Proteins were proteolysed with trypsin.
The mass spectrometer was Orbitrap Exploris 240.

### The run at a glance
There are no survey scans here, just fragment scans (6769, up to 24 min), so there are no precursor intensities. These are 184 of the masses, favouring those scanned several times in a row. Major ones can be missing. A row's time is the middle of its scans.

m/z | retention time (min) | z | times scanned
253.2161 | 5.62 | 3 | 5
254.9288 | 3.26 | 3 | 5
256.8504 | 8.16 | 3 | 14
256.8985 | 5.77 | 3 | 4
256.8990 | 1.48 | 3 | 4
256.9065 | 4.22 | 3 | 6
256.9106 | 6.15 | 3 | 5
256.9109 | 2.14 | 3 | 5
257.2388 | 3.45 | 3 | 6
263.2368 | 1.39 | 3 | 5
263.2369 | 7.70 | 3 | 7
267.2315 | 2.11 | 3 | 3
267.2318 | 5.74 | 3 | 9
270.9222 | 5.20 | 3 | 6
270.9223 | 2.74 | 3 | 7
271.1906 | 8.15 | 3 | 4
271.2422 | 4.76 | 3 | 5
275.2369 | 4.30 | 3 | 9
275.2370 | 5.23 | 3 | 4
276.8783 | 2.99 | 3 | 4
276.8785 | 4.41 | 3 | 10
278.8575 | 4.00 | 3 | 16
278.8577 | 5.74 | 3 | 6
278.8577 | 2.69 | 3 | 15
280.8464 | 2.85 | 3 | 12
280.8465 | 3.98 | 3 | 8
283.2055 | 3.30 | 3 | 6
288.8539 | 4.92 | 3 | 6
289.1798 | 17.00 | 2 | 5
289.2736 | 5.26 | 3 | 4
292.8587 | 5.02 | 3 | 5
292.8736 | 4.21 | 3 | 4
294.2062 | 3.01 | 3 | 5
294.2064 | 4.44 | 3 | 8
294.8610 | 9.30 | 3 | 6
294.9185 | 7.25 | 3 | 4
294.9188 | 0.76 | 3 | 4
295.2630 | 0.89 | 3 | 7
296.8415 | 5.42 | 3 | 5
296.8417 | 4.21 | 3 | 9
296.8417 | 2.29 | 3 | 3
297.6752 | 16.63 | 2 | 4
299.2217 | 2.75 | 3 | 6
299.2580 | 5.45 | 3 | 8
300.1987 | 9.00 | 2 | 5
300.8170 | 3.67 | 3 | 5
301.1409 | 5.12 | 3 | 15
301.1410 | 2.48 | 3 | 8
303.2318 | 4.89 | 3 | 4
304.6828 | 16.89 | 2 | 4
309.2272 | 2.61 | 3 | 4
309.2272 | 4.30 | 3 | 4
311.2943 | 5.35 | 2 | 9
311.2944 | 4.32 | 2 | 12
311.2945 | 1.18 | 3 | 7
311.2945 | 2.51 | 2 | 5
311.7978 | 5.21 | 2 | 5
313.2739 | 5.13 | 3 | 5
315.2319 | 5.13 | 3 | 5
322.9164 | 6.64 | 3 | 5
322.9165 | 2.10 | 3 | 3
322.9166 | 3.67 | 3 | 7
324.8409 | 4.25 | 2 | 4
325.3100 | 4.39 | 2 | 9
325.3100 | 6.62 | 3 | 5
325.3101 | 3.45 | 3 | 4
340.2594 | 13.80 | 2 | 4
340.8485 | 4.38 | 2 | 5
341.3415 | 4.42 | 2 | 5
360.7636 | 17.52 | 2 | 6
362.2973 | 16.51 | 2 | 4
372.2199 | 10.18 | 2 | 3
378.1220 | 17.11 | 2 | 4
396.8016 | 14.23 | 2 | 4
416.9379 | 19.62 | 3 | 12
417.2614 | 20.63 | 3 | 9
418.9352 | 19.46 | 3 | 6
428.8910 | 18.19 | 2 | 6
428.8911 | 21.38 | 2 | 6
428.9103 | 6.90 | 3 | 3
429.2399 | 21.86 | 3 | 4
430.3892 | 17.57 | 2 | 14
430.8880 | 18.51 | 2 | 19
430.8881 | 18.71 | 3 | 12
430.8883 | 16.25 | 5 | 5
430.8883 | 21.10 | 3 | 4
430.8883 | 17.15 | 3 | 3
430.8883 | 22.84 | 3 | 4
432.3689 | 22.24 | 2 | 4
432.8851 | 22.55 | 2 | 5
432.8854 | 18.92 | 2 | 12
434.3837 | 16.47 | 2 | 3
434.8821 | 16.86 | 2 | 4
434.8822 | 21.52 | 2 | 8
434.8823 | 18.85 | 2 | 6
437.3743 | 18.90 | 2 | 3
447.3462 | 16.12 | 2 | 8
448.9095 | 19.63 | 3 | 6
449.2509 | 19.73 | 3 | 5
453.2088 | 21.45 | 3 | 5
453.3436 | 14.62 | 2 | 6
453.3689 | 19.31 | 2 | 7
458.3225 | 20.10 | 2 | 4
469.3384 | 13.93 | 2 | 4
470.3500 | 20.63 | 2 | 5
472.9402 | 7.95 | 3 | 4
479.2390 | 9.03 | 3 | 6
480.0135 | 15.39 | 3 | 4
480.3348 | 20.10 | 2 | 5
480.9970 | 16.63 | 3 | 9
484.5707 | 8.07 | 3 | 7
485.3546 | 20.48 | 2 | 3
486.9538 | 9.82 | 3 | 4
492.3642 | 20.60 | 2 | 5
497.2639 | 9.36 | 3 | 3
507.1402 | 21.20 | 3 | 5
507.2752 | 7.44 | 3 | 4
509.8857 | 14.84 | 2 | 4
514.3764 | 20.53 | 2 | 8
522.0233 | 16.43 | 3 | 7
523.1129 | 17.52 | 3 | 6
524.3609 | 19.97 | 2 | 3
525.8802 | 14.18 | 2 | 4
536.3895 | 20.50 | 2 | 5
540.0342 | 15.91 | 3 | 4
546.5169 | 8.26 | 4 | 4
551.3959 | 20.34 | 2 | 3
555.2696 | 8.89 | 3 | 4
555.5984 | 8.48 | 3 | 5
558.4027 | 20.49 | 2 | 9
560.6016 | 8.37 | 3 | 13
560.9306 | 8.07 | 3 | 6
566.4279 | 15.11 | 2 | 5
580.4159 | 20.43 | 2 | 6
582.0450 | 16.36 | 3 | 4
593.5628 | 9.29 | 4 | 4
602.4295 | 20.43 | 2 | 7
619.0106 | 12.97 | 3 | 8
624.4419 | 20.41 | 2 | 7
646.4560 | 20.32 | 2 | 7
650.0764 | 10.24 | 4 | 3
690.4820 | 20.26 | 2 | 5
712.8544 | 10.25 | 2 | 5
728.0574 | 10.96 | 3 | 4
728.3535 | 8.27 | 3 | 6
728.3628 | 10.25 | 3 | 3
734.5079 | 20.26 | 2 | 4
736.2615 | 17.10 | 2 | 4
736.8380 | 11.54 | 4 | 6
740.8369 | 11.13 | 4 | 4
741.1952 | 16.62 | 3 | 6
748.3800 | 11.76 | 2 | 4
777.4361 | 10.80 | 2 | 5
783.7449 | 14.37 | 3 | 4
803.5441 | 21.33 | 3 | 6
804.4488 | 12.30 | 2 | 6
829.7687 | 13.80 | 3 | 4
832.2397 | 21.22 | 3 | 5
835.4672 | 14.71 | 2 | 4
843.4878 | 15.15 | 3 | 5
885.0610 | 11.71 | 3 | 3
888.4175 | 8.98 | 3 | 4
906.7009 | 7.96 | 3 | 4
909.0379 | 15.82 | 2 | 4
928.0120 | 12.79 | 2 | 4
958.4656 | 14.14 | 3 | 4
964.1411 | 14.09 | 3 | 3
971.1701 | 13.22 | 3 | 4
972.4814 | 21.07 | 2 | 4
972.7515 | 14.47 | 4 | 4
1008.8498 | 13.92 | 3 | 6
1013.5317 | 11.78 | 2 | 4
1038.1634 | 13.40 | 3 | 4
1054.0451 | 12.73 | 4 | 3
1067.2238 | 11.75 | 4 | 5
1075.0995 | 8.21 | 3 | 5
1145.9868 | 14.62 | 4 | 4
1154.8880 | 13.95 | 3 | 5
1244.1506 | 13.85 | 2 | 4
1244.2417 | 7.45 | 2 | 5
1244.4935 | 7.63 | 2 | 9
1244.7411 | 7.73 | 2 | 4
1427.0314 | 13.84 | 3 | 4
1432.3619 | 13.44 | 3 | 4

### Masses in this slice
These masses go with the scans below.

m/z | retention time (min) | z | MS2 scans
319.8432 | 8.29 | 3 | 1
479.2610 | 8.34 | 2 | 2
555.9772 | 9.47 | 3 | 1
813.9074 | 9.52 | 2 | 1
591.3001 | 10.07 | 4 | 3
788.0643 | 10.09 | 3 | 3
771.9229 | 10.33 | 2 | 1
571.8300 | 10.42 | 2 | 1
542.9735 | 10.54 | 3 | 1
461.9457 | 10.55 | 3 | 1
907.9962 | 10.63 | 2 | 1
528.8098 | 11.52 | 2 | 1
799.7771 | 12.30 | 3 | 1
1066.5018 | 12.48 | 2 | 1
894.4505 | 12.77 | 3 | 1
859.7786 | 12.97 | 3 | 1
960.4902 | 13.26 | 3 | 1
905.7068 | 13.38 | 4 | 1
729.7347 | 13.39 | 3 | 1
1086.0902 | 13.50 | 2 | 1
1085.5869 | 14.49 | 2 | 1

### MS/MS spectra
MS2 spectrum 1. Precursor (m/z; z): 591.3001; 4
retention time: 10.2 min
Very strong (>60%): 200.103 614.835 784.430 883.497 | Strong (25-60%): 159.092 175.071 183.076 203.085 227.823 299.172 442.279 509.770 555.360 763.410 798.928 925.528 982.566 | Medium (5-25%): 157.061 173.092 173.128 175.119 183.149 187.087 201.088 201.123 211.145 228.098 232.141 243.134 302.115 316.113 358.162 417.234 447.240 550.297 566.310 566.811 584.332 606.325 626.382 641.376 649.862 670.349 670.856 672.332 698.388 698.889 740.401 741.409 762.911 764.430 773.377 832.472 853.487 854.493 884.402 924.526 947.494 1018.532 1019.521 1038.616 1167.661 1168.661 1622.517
Matched peaks:
mz,ion
175.119,y1+ +R
232.141,y2+ +G
832.472,y7+
947.494,y8+ +D
1018.532,y9+ +A
509.770,y9++
566.310,y10++ +I
614.835,y11++ +P
201.123,b2+ +LS
606.325,y11-NH3++
670.349,y12-NH3++
173.128,a2+
159.092,imm(W)
566.811,y10++ 13C
Hits:
1. LSTQGFAWDQPIADNKTKEGR - probable, 90%

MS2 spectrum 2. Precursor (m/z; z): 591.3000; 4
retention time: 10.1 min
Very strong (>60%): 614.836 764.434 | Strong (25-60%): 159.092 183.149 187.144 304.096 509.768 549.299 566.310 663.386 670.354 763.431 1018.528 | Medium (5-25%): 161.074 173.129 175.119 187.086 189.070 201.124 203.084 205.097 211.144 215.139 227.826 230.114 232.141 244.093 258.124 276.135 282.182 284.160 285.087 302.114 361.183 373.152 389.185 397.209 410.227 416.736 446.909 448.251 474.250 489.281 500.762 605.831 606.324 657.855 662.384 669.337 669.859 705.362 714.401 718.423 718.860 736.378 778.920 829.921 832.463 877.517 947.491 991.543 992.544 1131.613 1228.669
Same precursor as scan 1 and at about the same time. Shared peaks include scan 1's y1+, y2+, y7+, y8+, y9+, y9++, y10++ and y11++.
Matched peaks:
mz,ion
175.119,y1+ +R
232.141,y2+ +G
361.183,y3+ +E
489.281,y4+ +K
718.423,y6+ +KT
832.463,y7+ +N
416.736,y7++
947.491,y8+ +D
474.250,y8++
1018.528,y9+ +A
509.768,y9++
1131.613,y10+ +I
566.310,y10++
1228.669,y11+ +P
614.836,y11++
410.227,y11+++
736.378,y13++ +DQ
201.124,b2+ +LS
705.362,b7+
500.762,y9-H2O++
605.831,y11-H2O++
606.324,y11-NH3++
669.859,y12-H2O++
670.354,y12-NH3++
284.160,b3-H2O+
173.129,a2+
183.149,internal-PI-CO
205.097,internal-GF
211.144,internal-PI
230.114,internal-TQ
244.093,internal-DQ
258.124,internal-AW
276.135,internal-GFA
282.182,internal-PIA
302.114,internal-WD
373.152,internal-AWD
397.209,internal-PIAD
159.092,imm(W)
Hits:
1. LSTQGFAWDQPIADNKTKEGR - confident, 99%
Likely co-fragmented peptide: GMDITITTTAR, charge 2, m/z 590.31; its peaks: b2+ 189.070, b3+ 304.096, y4+ 448.251, y5+ 549.299, y6+ 662.384, y7+ 763.431, y9+ 991.543

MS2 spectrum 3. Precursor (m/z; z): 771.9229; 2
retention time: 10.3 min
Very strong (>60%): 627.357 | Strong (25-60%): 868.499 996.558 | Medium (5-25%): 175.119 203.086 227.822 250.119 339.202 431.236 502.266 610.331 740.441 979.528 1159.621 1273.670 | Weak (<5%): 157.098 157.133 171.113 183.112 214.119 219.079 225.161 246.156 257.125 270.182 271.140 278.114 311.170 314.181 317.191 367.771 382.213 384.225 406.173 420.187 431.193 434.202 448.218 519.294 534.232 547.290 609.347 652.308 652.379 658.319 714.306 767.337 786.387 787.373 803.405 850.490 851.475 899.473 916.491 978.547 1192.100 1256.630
Matched peaks:
mz,ion
175.119,y1+ +R
246.156,y2+ +A
317.191,y3+ +A
431.236,y4+ +N
627.357,y6+ +PV
740.441,y7+ +I
868.499,y8+ +Q
996.558,y9+ +Q
1159.621,y10+ +Y
1273.670,y11+ +N
171.113,b2+ +LG
270.182,b3+ +V
384.225,b4+ +N
547.290,b5+ +Y
803.405,b7+ +QQ
916.491,b8+ +I
610.331,y6-NH3+
851.475,y8-NH3+
979.528,y9-NH3+
1256.630,y11-NH3+
658.319,b6-NH3+
519.294,a5+
157.098,internal-GV
214.119,internal-VN
250.119,internal-NY-CO
257.125,internal-QQ
271.140,internal-GVN
278.114,internal-NY
311.170,internal-PVN
339.202,internal-QIP
406.173,internal-NYQ
420.187,internal-YQQ
434.202,internal-GVNY
534.232,internal-NYQQ
Hits:
1. LGVNYQQIPVNAAR - confident, 99%

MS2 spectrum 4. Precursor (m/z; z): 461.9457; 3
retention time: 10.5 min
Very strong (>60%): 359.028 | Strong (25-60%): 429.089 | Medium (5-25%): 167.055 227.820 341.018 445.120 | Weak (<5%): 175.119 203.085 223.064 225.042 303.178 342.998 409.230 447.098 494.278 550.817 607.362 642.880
Matched peaks:
mz,ion
175.119,y1+ +R
494.278,y9++
550.817,y10++ +I
607.362,y11++ +I
642.880,y12++ +A
Hits:
1. VAIIGGNRIPFAR - possible, 45%
2. VAILGGNRIPFAR - possible, 45%

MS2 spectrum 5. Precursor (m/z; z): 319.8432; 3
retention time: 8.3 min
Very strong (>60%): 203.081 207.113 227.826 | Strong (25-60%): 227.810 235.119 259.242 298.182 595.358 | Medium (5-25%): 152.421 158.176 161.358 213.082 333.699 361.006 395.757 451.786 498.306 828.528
Matched peaks:
mz,ion
498.306,y4+
595.358,y5+ +P
298.182,y5++
333.699,y6++ +A
207.113,a2+
Hits:
1. SFGAPHITK - probable, 90%

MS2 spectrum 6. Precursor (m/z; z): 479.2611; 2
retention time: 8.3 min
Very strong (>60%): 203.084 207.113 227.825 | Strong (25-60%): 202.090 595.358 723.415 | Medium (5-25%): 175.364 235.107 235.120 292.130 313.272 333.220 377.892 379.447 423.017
Matched peaks:
mz,ion
595.358,y5+
723.415,y7+ +GA
235.107,b2+ +SF
292.130,b3+ +G
207.113,a2+
235.120,internal-PH
Hits:
1. SFGAPHITK - probable, 90%

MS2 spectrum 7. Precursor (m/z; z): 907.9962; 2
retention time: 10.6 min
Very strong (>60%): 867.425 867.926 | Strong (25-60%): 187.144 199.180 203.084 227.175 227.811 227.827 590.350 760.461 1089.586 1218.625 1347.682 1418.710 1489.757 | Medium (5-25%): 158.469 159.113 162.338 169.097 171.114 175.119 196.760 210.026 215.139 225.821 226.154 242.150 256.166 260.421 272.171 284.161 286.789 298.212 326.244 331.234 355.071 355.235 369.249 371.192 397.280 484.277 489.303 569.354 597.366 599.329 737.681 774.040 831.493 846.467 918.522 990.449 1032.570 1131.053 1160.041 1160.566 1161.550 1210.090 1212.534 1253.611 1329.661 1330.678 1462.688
Matched peaks:
mz,ion
331.234,y3+ +AIK
489.303,y5+ +GT
590.350,y6+ +T
760.461,y8+ +GI
831.493,y9+ +A
918.522,y10+ +S
1032.570,y11+ +N
1089.586,y12+ +G
1218.625,y13+ +E
1347.682,y14+ +E
1418.710,y15+ +A
1489.757,y16+ +A
227.175,b2+ +LL
326.244,b3+ +V
397.280,b4+ +A
597.366,b6+ +AE
1329.661,y14-H2O+
199.180,a2+
171.114,internal-VA
187.144,internal-IT-CO
215.139,internal-IT
242.150,internal-VAA
355.235,internal-LVAA
371.192,internal-VAAE
Hits:
1. LLVAAEEGNSAGITGTAIK - confident, 99%

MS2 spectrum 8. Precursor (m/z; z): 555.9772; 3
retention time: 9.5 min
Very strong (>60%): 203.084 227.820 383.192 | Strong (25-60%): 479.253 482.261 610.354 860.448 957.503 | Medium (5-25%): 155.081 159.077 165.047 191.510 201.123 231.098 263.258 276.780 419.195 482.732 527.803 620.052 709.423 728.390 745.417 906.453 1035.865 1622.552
Matched peaks:
mz,ion
745.417,y6+
860.448,y7+ +D
957.503,y8+ +P
479.253,y8++
610.354,b6+
709.423,b7+ +V
728.390,y6-NH3+
383.192,internal-PGID
482.261,internal-PGIDV
Hits:
1. KVPGIDVPDQQQTLK - probable, 90%

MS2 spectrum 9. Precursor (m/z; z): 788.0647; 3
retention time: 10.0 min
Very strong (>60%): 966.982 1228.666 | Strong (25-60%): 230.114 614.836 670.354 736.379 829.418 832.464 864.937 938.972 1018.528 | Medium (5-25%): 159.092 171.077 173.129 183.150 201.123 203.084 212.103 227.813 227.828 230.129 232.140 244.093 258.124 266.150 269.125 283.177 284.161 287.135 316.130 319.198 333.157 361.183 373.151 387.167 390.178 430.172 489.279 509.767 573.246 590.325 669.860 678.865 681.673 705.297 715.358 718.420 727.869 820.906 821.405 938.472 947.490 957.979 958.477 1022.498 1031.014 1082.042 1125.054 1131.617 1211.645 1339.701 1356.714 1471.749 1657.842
Same neutral mass as scan 1, at another charge and at about the same time. Recurring here: that scan's b2+, y2+, y7+, y8+, y9+, y9++ and y11++.
Matched peaks:
mz,ion
232.140,y2+ +GR
361.183,y3+ +E
489.279,y4+ +K
590.325,y5+ +T
718.420,y6+ +K
832.464,y7+ +N
947.490,y8+ +D
1018.528,y9+ +A
509.767,y9++
1131.617,y10+ +I
1228.666,y11+ +P
614.836,y11++
1356.714,y12+ +Q
678.865,y12++
1471.749,y13+ +D
736.379,y13++
1657.842,y14+ +W
829.418,y14++
864.937,y15++ +A
938.472,y16++ +F
966.982,y17++ +G
1031.014,y18++ +Q
1125.054,y20++ +ST
201.123,b2+ +LS
1211.645,y11-NH3+
1339.701,y12-NH3+
669.860,y12-H2O++
670.354,y12-NH3++
727.869,y13-NH3++
820.906,y14-NH3++
957.979,y17-H2O++
958.477,y17-NH3++
1022.498,y18-NH3++
284.161,b3-H2O+
173.129,a2+
212.103,internal-TQ-H2O
230.114,internal-TQ
230.129,internal-AW-CO
244.093,internal-DQ
258.124,internal-AW
269.125,internal-TQG-H2O
287.135,internal-TQG
333.157,internal-QGF
373.151,internal-AWD
430.172,internal-WDQ
159.092,imm(W)
821.405,y14-NH3++ 13C
938.972,y16++ 13C
Hits:
1. LSTQGFAWDQPIADNKTKEGR - confident, 99%

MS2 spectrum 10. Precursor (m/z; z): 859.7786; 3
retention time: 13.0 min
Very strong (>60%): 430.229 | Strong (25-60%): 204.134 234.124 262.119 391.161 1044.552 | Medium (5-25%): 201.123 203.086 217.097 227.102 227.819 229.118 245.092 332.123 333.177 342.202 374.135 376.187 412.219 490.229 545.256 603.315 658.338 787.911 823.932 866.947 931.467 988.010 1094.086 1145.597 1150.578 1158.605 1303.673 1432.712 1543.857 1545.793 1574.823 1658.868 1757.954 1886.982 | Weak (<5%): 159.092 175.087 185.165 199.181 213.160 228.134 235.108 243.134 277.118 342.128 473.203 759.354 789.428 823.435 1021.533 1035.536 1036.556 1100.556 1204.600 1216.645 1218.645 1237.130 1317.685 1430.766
Matched peaks:
mz,ion
204.134,y2+ +GK
333.177,y3+ +E
430.229,y4+ +P
545.256,y5+ +D
658.338,y6+ +I
1218.645,y11+
1574.823,y15+
787.911,y15++
823.435,y16++ +A
866.947,y17++ +S
931.467,y18++ +E
988.010,y19++ +I
1044.552,y20++ +L
1094.086,y21++ +V
1158.605,y22++ +E
262.119,b2+ +NF
391.161,b3+ +E
490.229,b4+ +V
603.315,b5+ +L
412.219,y4-H2O+
245.092,b2-NH3+
374.135,b3-NH3+
473.203,b4-NH3+
234.124,a2+
185.165,internal-VL-CO
201.123,internal-EV-CO
213.160,internal-VL
227.102,internal-PE
229.118,internal-EV
243.134,internal-IE
277.118,internal-FE
342.128,internal-DPE
342.202,internal-EVL
376.187,internal-FEV
823.932,y16++ 13C
Hits:
1. NFEVLIESAGLADRGTFVIDPEGK - confident, 99%

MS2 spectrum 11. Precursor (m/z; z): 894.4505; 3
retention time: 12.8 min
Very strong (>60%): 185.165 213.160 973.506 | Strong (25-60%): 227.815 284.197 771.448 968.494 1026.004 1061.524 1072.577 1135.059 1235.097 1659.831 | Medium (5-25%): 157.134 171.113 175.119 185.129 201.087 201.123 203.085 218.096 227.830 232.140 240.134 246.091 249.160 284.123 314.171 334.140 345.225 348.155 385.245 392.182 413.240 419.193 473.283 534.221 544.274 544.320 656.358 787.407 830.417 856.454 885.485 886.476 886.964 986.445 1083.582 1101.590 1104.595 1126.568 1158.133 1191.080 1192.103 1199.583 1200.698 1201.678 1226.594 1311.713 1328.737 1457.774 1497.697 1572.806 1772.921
Matched peaks:
mz,ion
175.119,y1+ +R
232.140,y2+ +G
345.225,y3+ +L
473.283,y4+ +Q
544.320,y5+ +A
771.448,y7+ +NL
886.476,y8+ +D
973.506,y9+ +S
1072.577,y10+ +V
1328.737,y12+ +QK
1457.774,y13+ +E
1572.806,y14+ +D
1659.831,y15+ +S
830.417,y15++
1772.921,y16+ +L
886.964,y16++
968.494,y17++ +Y
1026.004,y18++ +D
1061.524,y19++ +A
1135.059,y20++ +F
1199.583,y21++ +E
1235.097,y22++ +A
213.160,b2+ +VL
284.197,b3+ +A
413.240,b4+ +E
1311.713,y12-NH3+
656.358,y12-NH3++
1226.594,y22-NH3++
185.165,a2+
385.245,a4+
157.134,internal-LA-CO
171.113,internal-LG
185.129,internal-LA
201.087,internal-AE
201.123,internal-LS
314.171,internal-LAE
334.140,internal-FAD
348.155,internal-AEF
392.182,internal-DYL
419.193,internal-AEFA
Hits:
1. VLAEFADYLSDEQKVSDNLAQLGR - confident, 99%

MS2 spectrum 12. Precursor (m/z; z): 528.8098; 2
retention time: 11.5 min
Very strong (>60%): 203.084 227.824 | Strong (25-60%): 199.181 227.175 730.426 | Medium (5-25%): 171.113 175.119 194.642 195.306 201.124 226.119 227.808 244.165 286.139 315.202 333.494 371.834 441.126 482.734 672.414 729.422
Matched peaks:
mz,ion
244.165,y2+ +PK
315.202,y3+ +A
672.414,y6+ +IMI
171.113,b2+ +GI
286.139,b3+ +D
Hits:
1. GIDVIMIAPK - probable, 90%

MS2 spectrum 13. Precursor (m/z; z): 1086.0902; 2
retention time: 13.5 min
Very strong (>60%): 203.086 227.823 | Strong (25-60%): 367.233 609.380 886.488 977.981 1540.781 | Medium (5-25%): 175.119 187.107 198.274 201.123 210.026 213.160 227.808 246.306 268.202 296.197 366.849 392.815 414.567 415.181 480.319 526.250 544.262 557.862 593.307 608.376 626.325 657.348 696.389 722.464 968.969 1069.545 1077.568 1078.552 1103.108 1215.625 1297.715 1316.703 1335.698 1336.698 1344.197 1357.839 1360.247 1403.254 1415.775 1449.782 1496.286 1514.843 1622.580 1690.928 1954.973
Matched peaks:
mz,ion
886.488,y8+
1215.625,y11+ +DTI
1316.703,y12+ +T
1415.775,y13+ +V
1514.843,y14+ +V
187.107,b2+ +SV
544.262,b5+ +IDE
657.348,b6+ +L
526.250,b5-H2O+
1077.568,precursor-NH3++
Hits:
1. SVIDELVVTDTIPLSEEALK - probable, 90%

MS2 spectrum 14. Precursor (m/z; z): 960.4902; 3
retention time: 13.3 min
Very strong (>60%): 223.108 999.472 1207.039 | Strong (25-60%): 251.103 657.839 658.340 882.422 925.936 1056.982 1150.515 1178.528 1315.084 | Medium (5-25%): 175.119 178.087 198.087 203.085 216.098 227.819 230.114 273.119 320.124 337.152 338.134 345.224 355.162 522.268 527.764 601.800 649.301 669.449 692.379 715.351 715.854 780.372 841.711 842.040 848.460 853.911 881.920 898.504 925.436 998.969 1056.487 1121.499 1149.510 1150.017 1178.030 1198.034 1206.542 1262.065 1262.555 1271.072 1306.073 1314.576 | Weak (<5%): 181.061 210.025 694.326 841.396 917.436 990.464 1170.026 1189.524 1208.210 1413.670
Matched peaks:
mz,ion
175.119,y1+ +R
522.268,y4+ +PYS
692.379,y6+ +GL
848.460,y8+ +GV
251.103,b2+ +SY
223.108,a2+
Hits:
1. SYAGSQIGELGNAAIDLGSQVGVGLPYSR - possible, 60%
2. something unlisted - possible, 40%

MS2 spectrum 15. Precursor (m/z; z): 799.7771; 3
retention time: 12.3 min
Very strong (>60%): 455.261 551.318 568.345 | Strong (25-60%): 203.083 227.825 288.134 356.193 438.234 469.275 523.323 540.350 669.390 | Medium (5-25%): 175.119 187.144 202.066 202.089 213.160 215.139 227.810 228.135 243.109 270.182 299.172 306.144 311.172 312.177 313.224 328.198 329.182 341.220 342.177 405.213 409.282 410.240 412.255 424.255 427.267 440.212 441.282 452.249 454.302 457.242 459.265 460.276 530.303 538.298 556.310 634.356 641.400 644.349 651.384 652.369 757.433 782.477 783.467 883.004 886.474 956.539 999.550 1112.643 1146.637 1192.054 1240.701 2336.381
Matched peaks:
mz,ion
175.119,y1+ +R
459.265,y5+
530.303,y6+ +A
644.349,y7+ +N
757.433,y8+ +I
886.474,y9+ +E
999.550,y10+ +I
1112.643,y11+ +I
1240.701,y12+ +Q
883.004,y17++
306.144,b3+ +GTF
405.213,b4+ +V
328.198,y3-NH3+
288.134,b3-H2O+
Hits:
1. GTFVIDPEGKIQIIEINAGGIGR - confident, 99%

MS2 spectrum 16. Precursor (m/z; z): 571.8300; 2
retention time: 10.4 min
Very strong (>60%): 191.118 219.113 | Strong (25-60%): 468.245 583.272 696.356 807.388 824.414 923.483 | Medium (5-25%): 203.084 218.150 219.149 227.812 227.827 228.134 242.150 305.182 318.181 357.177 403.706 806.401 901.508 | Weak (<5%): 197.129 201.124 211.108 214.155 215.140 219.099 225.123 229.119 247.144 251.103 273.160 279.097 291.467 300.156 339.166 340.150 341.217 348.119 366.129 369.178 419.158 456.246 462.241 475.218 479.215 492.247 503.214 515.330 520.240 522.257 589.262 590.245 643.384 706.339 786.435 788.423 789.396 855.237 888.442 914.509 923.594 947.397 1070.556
Matched peaks: -
Hits: unknown
Some peaks fit a peptide that may have been co-isolated: AFVQLDYSAK, charge 2, m/z 571.30; its peaks: y2+ 218.150, b2+ 219.113, y3+ 305.182, b3+ 318.181, y4+ 468.245, y5+ 583.272, y6+ 696.356, y7+ 824.414, y8+ 923.483, y9+ 1070.556

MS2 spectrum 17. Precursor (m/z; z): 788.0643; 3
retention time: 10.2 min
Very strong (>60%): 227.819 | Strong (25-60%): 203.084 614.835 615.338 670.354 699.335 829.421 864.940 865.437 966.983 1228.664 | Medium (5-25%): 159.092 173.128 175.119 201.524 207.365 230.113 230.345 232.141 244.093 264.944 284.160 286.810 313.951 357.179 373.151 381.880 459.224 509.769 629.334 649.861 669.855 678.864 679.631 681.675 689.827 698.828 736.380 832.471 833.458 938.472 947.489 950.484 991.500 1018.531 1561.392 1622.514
Same neutral mass as scan 2, at another charge and at about the same time. Shared peaks include scan 2's y2+, y7+, y8+, y9+, y9++, y11+, y11++ and y13++.
Matched peaks:
mz,ion
175.119,y1+ +R
232.141,y2+ +G
832.471,y7+
947.489,y8+ +D
1018.531,y9+ +A
509.769,y9++
1228.664,y11+ +PI
614.835,y11++
678.864,y12++ +Q
736.380,y13++ +D
829.421,y14++ +W
864.940,y15++ +A
938.472,y16++ +F
966.983,y17++ +G
669.855,y12-H2O++
670.354,y12-NH3++
284.160,b3-H2O+
173.128,a2+
230.113,internal-TQ
244.093,internal-DQ
373.151,internal-AWD
459.224,internal-DNKT
159.092,imm(W)
615.338,y11++ 13C
865.437,y15++ 13C
Hits:
1. LSTQGFAWDQPIADNKTKEGR - confident, 99%

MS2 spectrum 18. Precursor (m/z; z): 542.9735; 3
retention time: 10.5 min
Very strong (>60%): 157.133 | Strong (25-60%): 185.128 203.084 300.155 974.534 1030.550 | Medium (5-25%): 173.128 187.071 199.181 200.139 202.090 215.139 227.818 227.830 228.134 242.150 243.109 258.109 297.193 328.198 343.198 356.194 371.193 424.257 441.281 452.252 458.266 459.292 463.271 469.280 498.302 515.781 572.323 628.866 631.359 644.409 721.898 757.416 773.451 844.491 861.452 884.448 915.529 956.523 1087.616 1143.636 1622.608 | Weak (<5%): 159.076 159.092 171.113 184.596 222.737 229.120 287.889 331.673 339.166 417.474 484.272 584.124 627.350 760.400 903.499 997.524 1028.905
Matched peaks:
mz,ion
459.292,y5+
644.409,y7+ +GK
773.451,y8+ +E
844.491,y9+ +A
915.529,y10+ +A
458.266,y10++
1030.550,y11+ +D
515.781,y11++
1143.636,y12+ +L
572.323,y12++
628.866,y13++ +L
721.898,y15++ +GE
757.416,y16++ +A
185.128,b2+ +LA
242.150,b3+ +G
371.193,b4+ +E
484.272,b5+ +L
157.133,a2+
343.198,a4+
159.076,internal-GE-CO
187.071,internal-GE
229.120,internal-LD
258.109,internal-AGE
300.155,internal-GEL
328.198,internal-KGAA
Hits:
1. LAGELLDAAEGKGAAIK - confident, 99%

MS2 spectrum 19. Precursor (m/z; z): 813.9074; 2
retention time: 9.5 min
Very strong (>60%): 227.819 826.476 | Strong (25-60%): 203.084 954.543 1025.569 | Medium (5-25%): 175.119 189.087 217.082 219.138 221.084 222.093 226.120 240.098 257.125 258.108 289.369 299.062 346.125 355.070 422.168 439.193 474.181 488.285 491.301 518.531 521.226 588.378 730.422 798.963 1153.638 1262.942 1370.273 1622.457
Matched peaks:
mz,ion
175.119,y1+ +R
488.285,y4+ +ALE
826.476,y7+ +PQL
954.543,y8+ +Q
1025.569,y9+ +A
1153.638,y10+ +Q
217.082,b2+ +SE
346.125,b3+ +E
474.181,b4+ +Q
189.087,a2+
226.120,internal-QP
240.098,internal-EQ-H2O
257.125,internal-QQ
258.108,internal-EQ
Hits:
1. SEEQQAQPQLALER - confident, 99%

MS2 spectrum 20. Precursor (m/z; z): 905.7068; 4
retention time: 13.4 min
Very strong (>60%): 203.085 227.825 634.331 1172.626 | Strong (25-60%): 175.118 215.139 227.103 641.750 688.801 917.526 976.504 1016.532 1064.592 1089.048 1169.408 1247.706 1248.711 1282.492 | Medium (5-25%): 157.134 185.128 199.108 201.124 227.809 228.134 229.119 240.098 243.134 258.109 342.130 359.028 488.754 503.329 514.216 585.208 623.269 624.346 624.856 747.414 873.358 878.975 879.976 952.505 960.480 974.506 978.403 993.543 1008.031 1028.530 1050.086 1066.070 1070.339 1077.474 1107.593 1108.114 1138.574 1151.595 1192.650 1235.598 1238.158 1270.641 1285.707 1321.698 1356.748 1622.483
Matched peaks:
mz,ion
175.118,y1+ +R
976.504,y8+
488.754,y8++
1172.626,y10+ +PV
1285.707,y11+ +L
1356.748,y12+ +A
878.975,y16++
952.505,y17++ +F
1016.532,y18++ +Q
1066.070,y19++ +V
1321.698,y25++
623.269,b5+
978.403,b8+ +PEE
1077.474,b9+ +V
688.801,b13++
1008.031,y18-NH3++
342.130,internal-DPE
Hits:
1. TKDYDPEEVGGNALVQFGTELALPVPFKGDWAR - probable, 90%

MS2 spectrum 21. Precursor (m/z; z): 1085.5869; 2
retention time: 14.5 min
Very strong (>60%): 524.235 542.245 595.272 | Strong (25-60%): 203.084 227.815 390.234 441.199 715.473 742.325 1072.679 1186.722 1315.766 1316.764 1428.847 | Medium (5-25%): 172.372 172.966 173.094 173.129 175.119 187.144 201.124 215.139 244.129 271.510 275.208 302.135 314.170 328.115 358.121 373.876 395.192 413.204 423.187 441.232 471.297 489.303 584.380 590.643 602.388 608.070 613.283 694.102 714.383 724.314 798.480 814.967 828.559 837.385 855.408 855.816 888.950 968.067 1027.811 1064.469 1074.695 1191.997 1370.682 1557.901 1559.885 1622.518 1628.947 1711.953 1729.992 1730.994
Matched peaks:
mz,ion
275.208,y2+ +KK
390.234,y3+ +D
489.303,y4+ +V
602.388,y5+ +L
715.473,y6+ +L
828.559,y7+ +I
1072.679,y9+ +PF
1186.722,y10+ +N
1315.766,y11+ +E
1428.847,y12+ +L
1557.901,y13+ +E
1628.947,y14+ +A
814.967,y14++
1729.992,y15+ +T
328.115,b3+ +[Gln->pyro-Glu]-QDT
441.199,b4+ +L
542.245,b5+ +T
613.283,b6+ +A
742.325,b7+ +E
855.408,b8+ +L
471.297,y4-H2O+
584.380,y5-H2O+
1711.953,y15-H2O+
423.187,b4-H2O+
524.235,b5-H2O+
595.272,b6-H2O+
724.314,b7-H2O+
413.204,a4+
173.094,internal-TA
187.144,internal-TL-CO
215.139,internal-TL
244.129,internal-DK
302.135,internal-TAE
314.170,internal-AEL
1316.764,y11+ 13C
1730.994,y15+ 13C
Hits:
1. [Gln->pyro-Glu]-QDTLTAELENPFILLVDKK - confident, 99%

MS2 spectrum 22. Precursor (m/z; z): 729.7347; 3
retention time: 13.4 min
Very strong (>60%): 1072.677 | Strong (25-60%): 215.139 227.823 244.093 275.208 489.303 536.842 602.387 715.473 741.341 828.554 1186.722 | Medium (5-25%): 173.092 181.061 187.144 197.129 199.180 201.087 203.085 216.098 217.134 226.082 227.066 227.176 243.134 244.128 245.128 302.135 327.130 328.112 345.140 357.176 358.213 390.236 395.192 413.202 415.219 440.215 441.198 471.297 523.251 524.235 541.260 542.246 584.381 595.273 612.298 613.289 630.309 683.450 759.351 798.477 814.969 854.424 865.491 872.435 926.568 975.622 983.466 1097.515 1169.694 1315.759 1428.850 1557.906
Against scan 21, the neutral mass is about 17.02 Da heavier. The peaks in common include scan 21's y5+, y6+, y7+, y9+, y10+, y11+, y12+ and y14++. Moved by the same mass: scan 21's b3+ to 345.140, b6+ to 630.309, b7+ to 759.351, b8+ to 872.435.
Matched peaks:
mz,ion
275.208,y2+ +KK
390.236,y3+ +D
489.303,y4+ +V
602.387,y5+ +L
715.473,y6+ +L
828.554,y7+ +I
975.622,y8+ +F
1072.677,y9+ +P
536.842,y9++
1186.722,y10+ +N
1315.759,y11+ +E
1428.850,y12+ +L
814.969,y14++ +AE
865.491,y15++ +T
244.093,b2+ +QD
345.140,b3+ +T
630.309,b6+ +LTA
759.351,b7+ +E
872.435,b8+ +L
471.297,y4-H2O+
584.381,y5-H2O+
1169.694,y10-NH3+
226.082,b2-H2O+
227.066,b2-NH3+
327.130,b3-H2O+
328.112,b3-NH3+
440.215,b4-H2O+
441.198,b4-NH3+
541.260,b5-H2O+
542.246,b5-NH3+
612.298,b6-H2O+
613.289,b6-NH3+
741.341,b7-H2O+
854.424,b8-H2O+
983.466,b9-H2O+
1097.515,b10-H2O+
216.098,a2+
173.092,internal-TA
187.144,internal-TL-CO
197.129,internal-TL-H2O
199.180,internal-IL-CO
201.087,internal-AE
215.139,internal-TL
217.134,internal-PF-CO
227.176,internal-IL
243.134,internal-EL
244.128,internal-DK
245.128,internal-PF
302.135,internal-TAE
357.176,internal-LEN
358.213,internal-PFI
415.219,internal-LTAE
683.450,internal-PFILLV
Hits:
1. QDTLTAELENPFILLVDKK - confident, 99%

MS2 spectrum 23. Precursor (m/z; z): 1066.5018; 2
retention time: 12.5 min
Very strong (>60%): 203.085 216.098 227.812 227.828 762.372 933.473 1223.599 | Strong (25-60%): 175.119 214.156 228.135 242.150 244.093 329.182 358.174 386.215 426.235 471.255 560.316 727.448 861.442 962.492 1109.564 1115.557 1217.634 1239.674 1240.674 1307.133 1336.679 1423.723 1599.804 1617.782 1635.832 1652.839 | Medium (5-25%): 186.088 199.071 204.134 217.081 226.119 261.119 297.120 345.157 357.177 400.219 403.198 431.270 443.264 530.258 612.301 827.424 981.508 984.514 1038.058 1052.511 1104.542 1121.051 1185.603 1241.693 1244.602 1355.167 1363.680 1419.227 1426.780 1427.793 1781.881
Matched peaks:
mz,ion
175.119,y1+ +R
530.258,y4+ +PEE
984.514,y8+
1115.557,y9+ +M
1244.602,y10+ +E
1617.782,y13+ +EML
217.081,b2+ +SE
199.071,b2-H2O+
Hits:
1. SEANIEMLEMNINLPEER - probable, 90%

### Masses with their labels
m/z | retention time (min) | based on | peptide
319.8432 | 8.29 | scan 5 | SFGAPHITK
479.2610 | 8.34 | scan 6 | SFGAPHITK
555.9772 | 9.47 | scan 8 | KVPGIDVPDQQQTLK
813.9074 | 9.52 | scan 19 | SEEQQAQPQLALER
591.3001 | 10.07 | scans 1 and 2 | LSTQGFAWDQPIADNKTKEGR
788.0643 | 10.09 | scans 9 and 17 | LSTQGFAWDQPIADNKTKEGR
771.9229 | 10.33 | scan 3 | LGVNYQQIPVNAAR
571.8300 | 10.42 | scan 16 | not assigned
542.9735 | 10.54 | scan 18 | LAGELLDAAEGKGAAIK
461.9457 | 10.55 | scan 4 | VAIIGGNRIPFAR (I or L uncertain)
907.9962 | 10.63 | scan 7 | LLVAAEEGNSAGITGTAIK
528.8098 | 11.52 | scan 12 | GIDVIMIAPK
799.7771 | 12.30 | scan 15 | GTFVIDPEGKIQIIEINAGGIGR
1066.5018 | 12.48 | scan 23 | SEANIEMLEMNINLPEER
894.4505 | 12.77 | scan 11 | VLAEFADYLSDEQKVSDNLAQLGR
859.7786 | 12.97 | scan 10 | NFEVLIESAGLADRGTFVIDPEGK
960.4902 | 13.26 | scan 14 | SYAGSQIGELGNAAIDLGSQVGVGLPYSR (uncertain)
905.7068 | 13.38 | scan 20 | TKDYDPEEVGGNALVQFGTELALPVPFKGDWAR
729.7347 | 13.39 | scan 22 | QDTLTAELENPFILLVDKK
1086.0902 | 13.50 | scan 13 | SVIDELVVTDTIPLSEEALK
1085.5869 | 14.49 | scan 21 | [Gln->pyro-Glu]-QDTLTAELENPFILLVDKK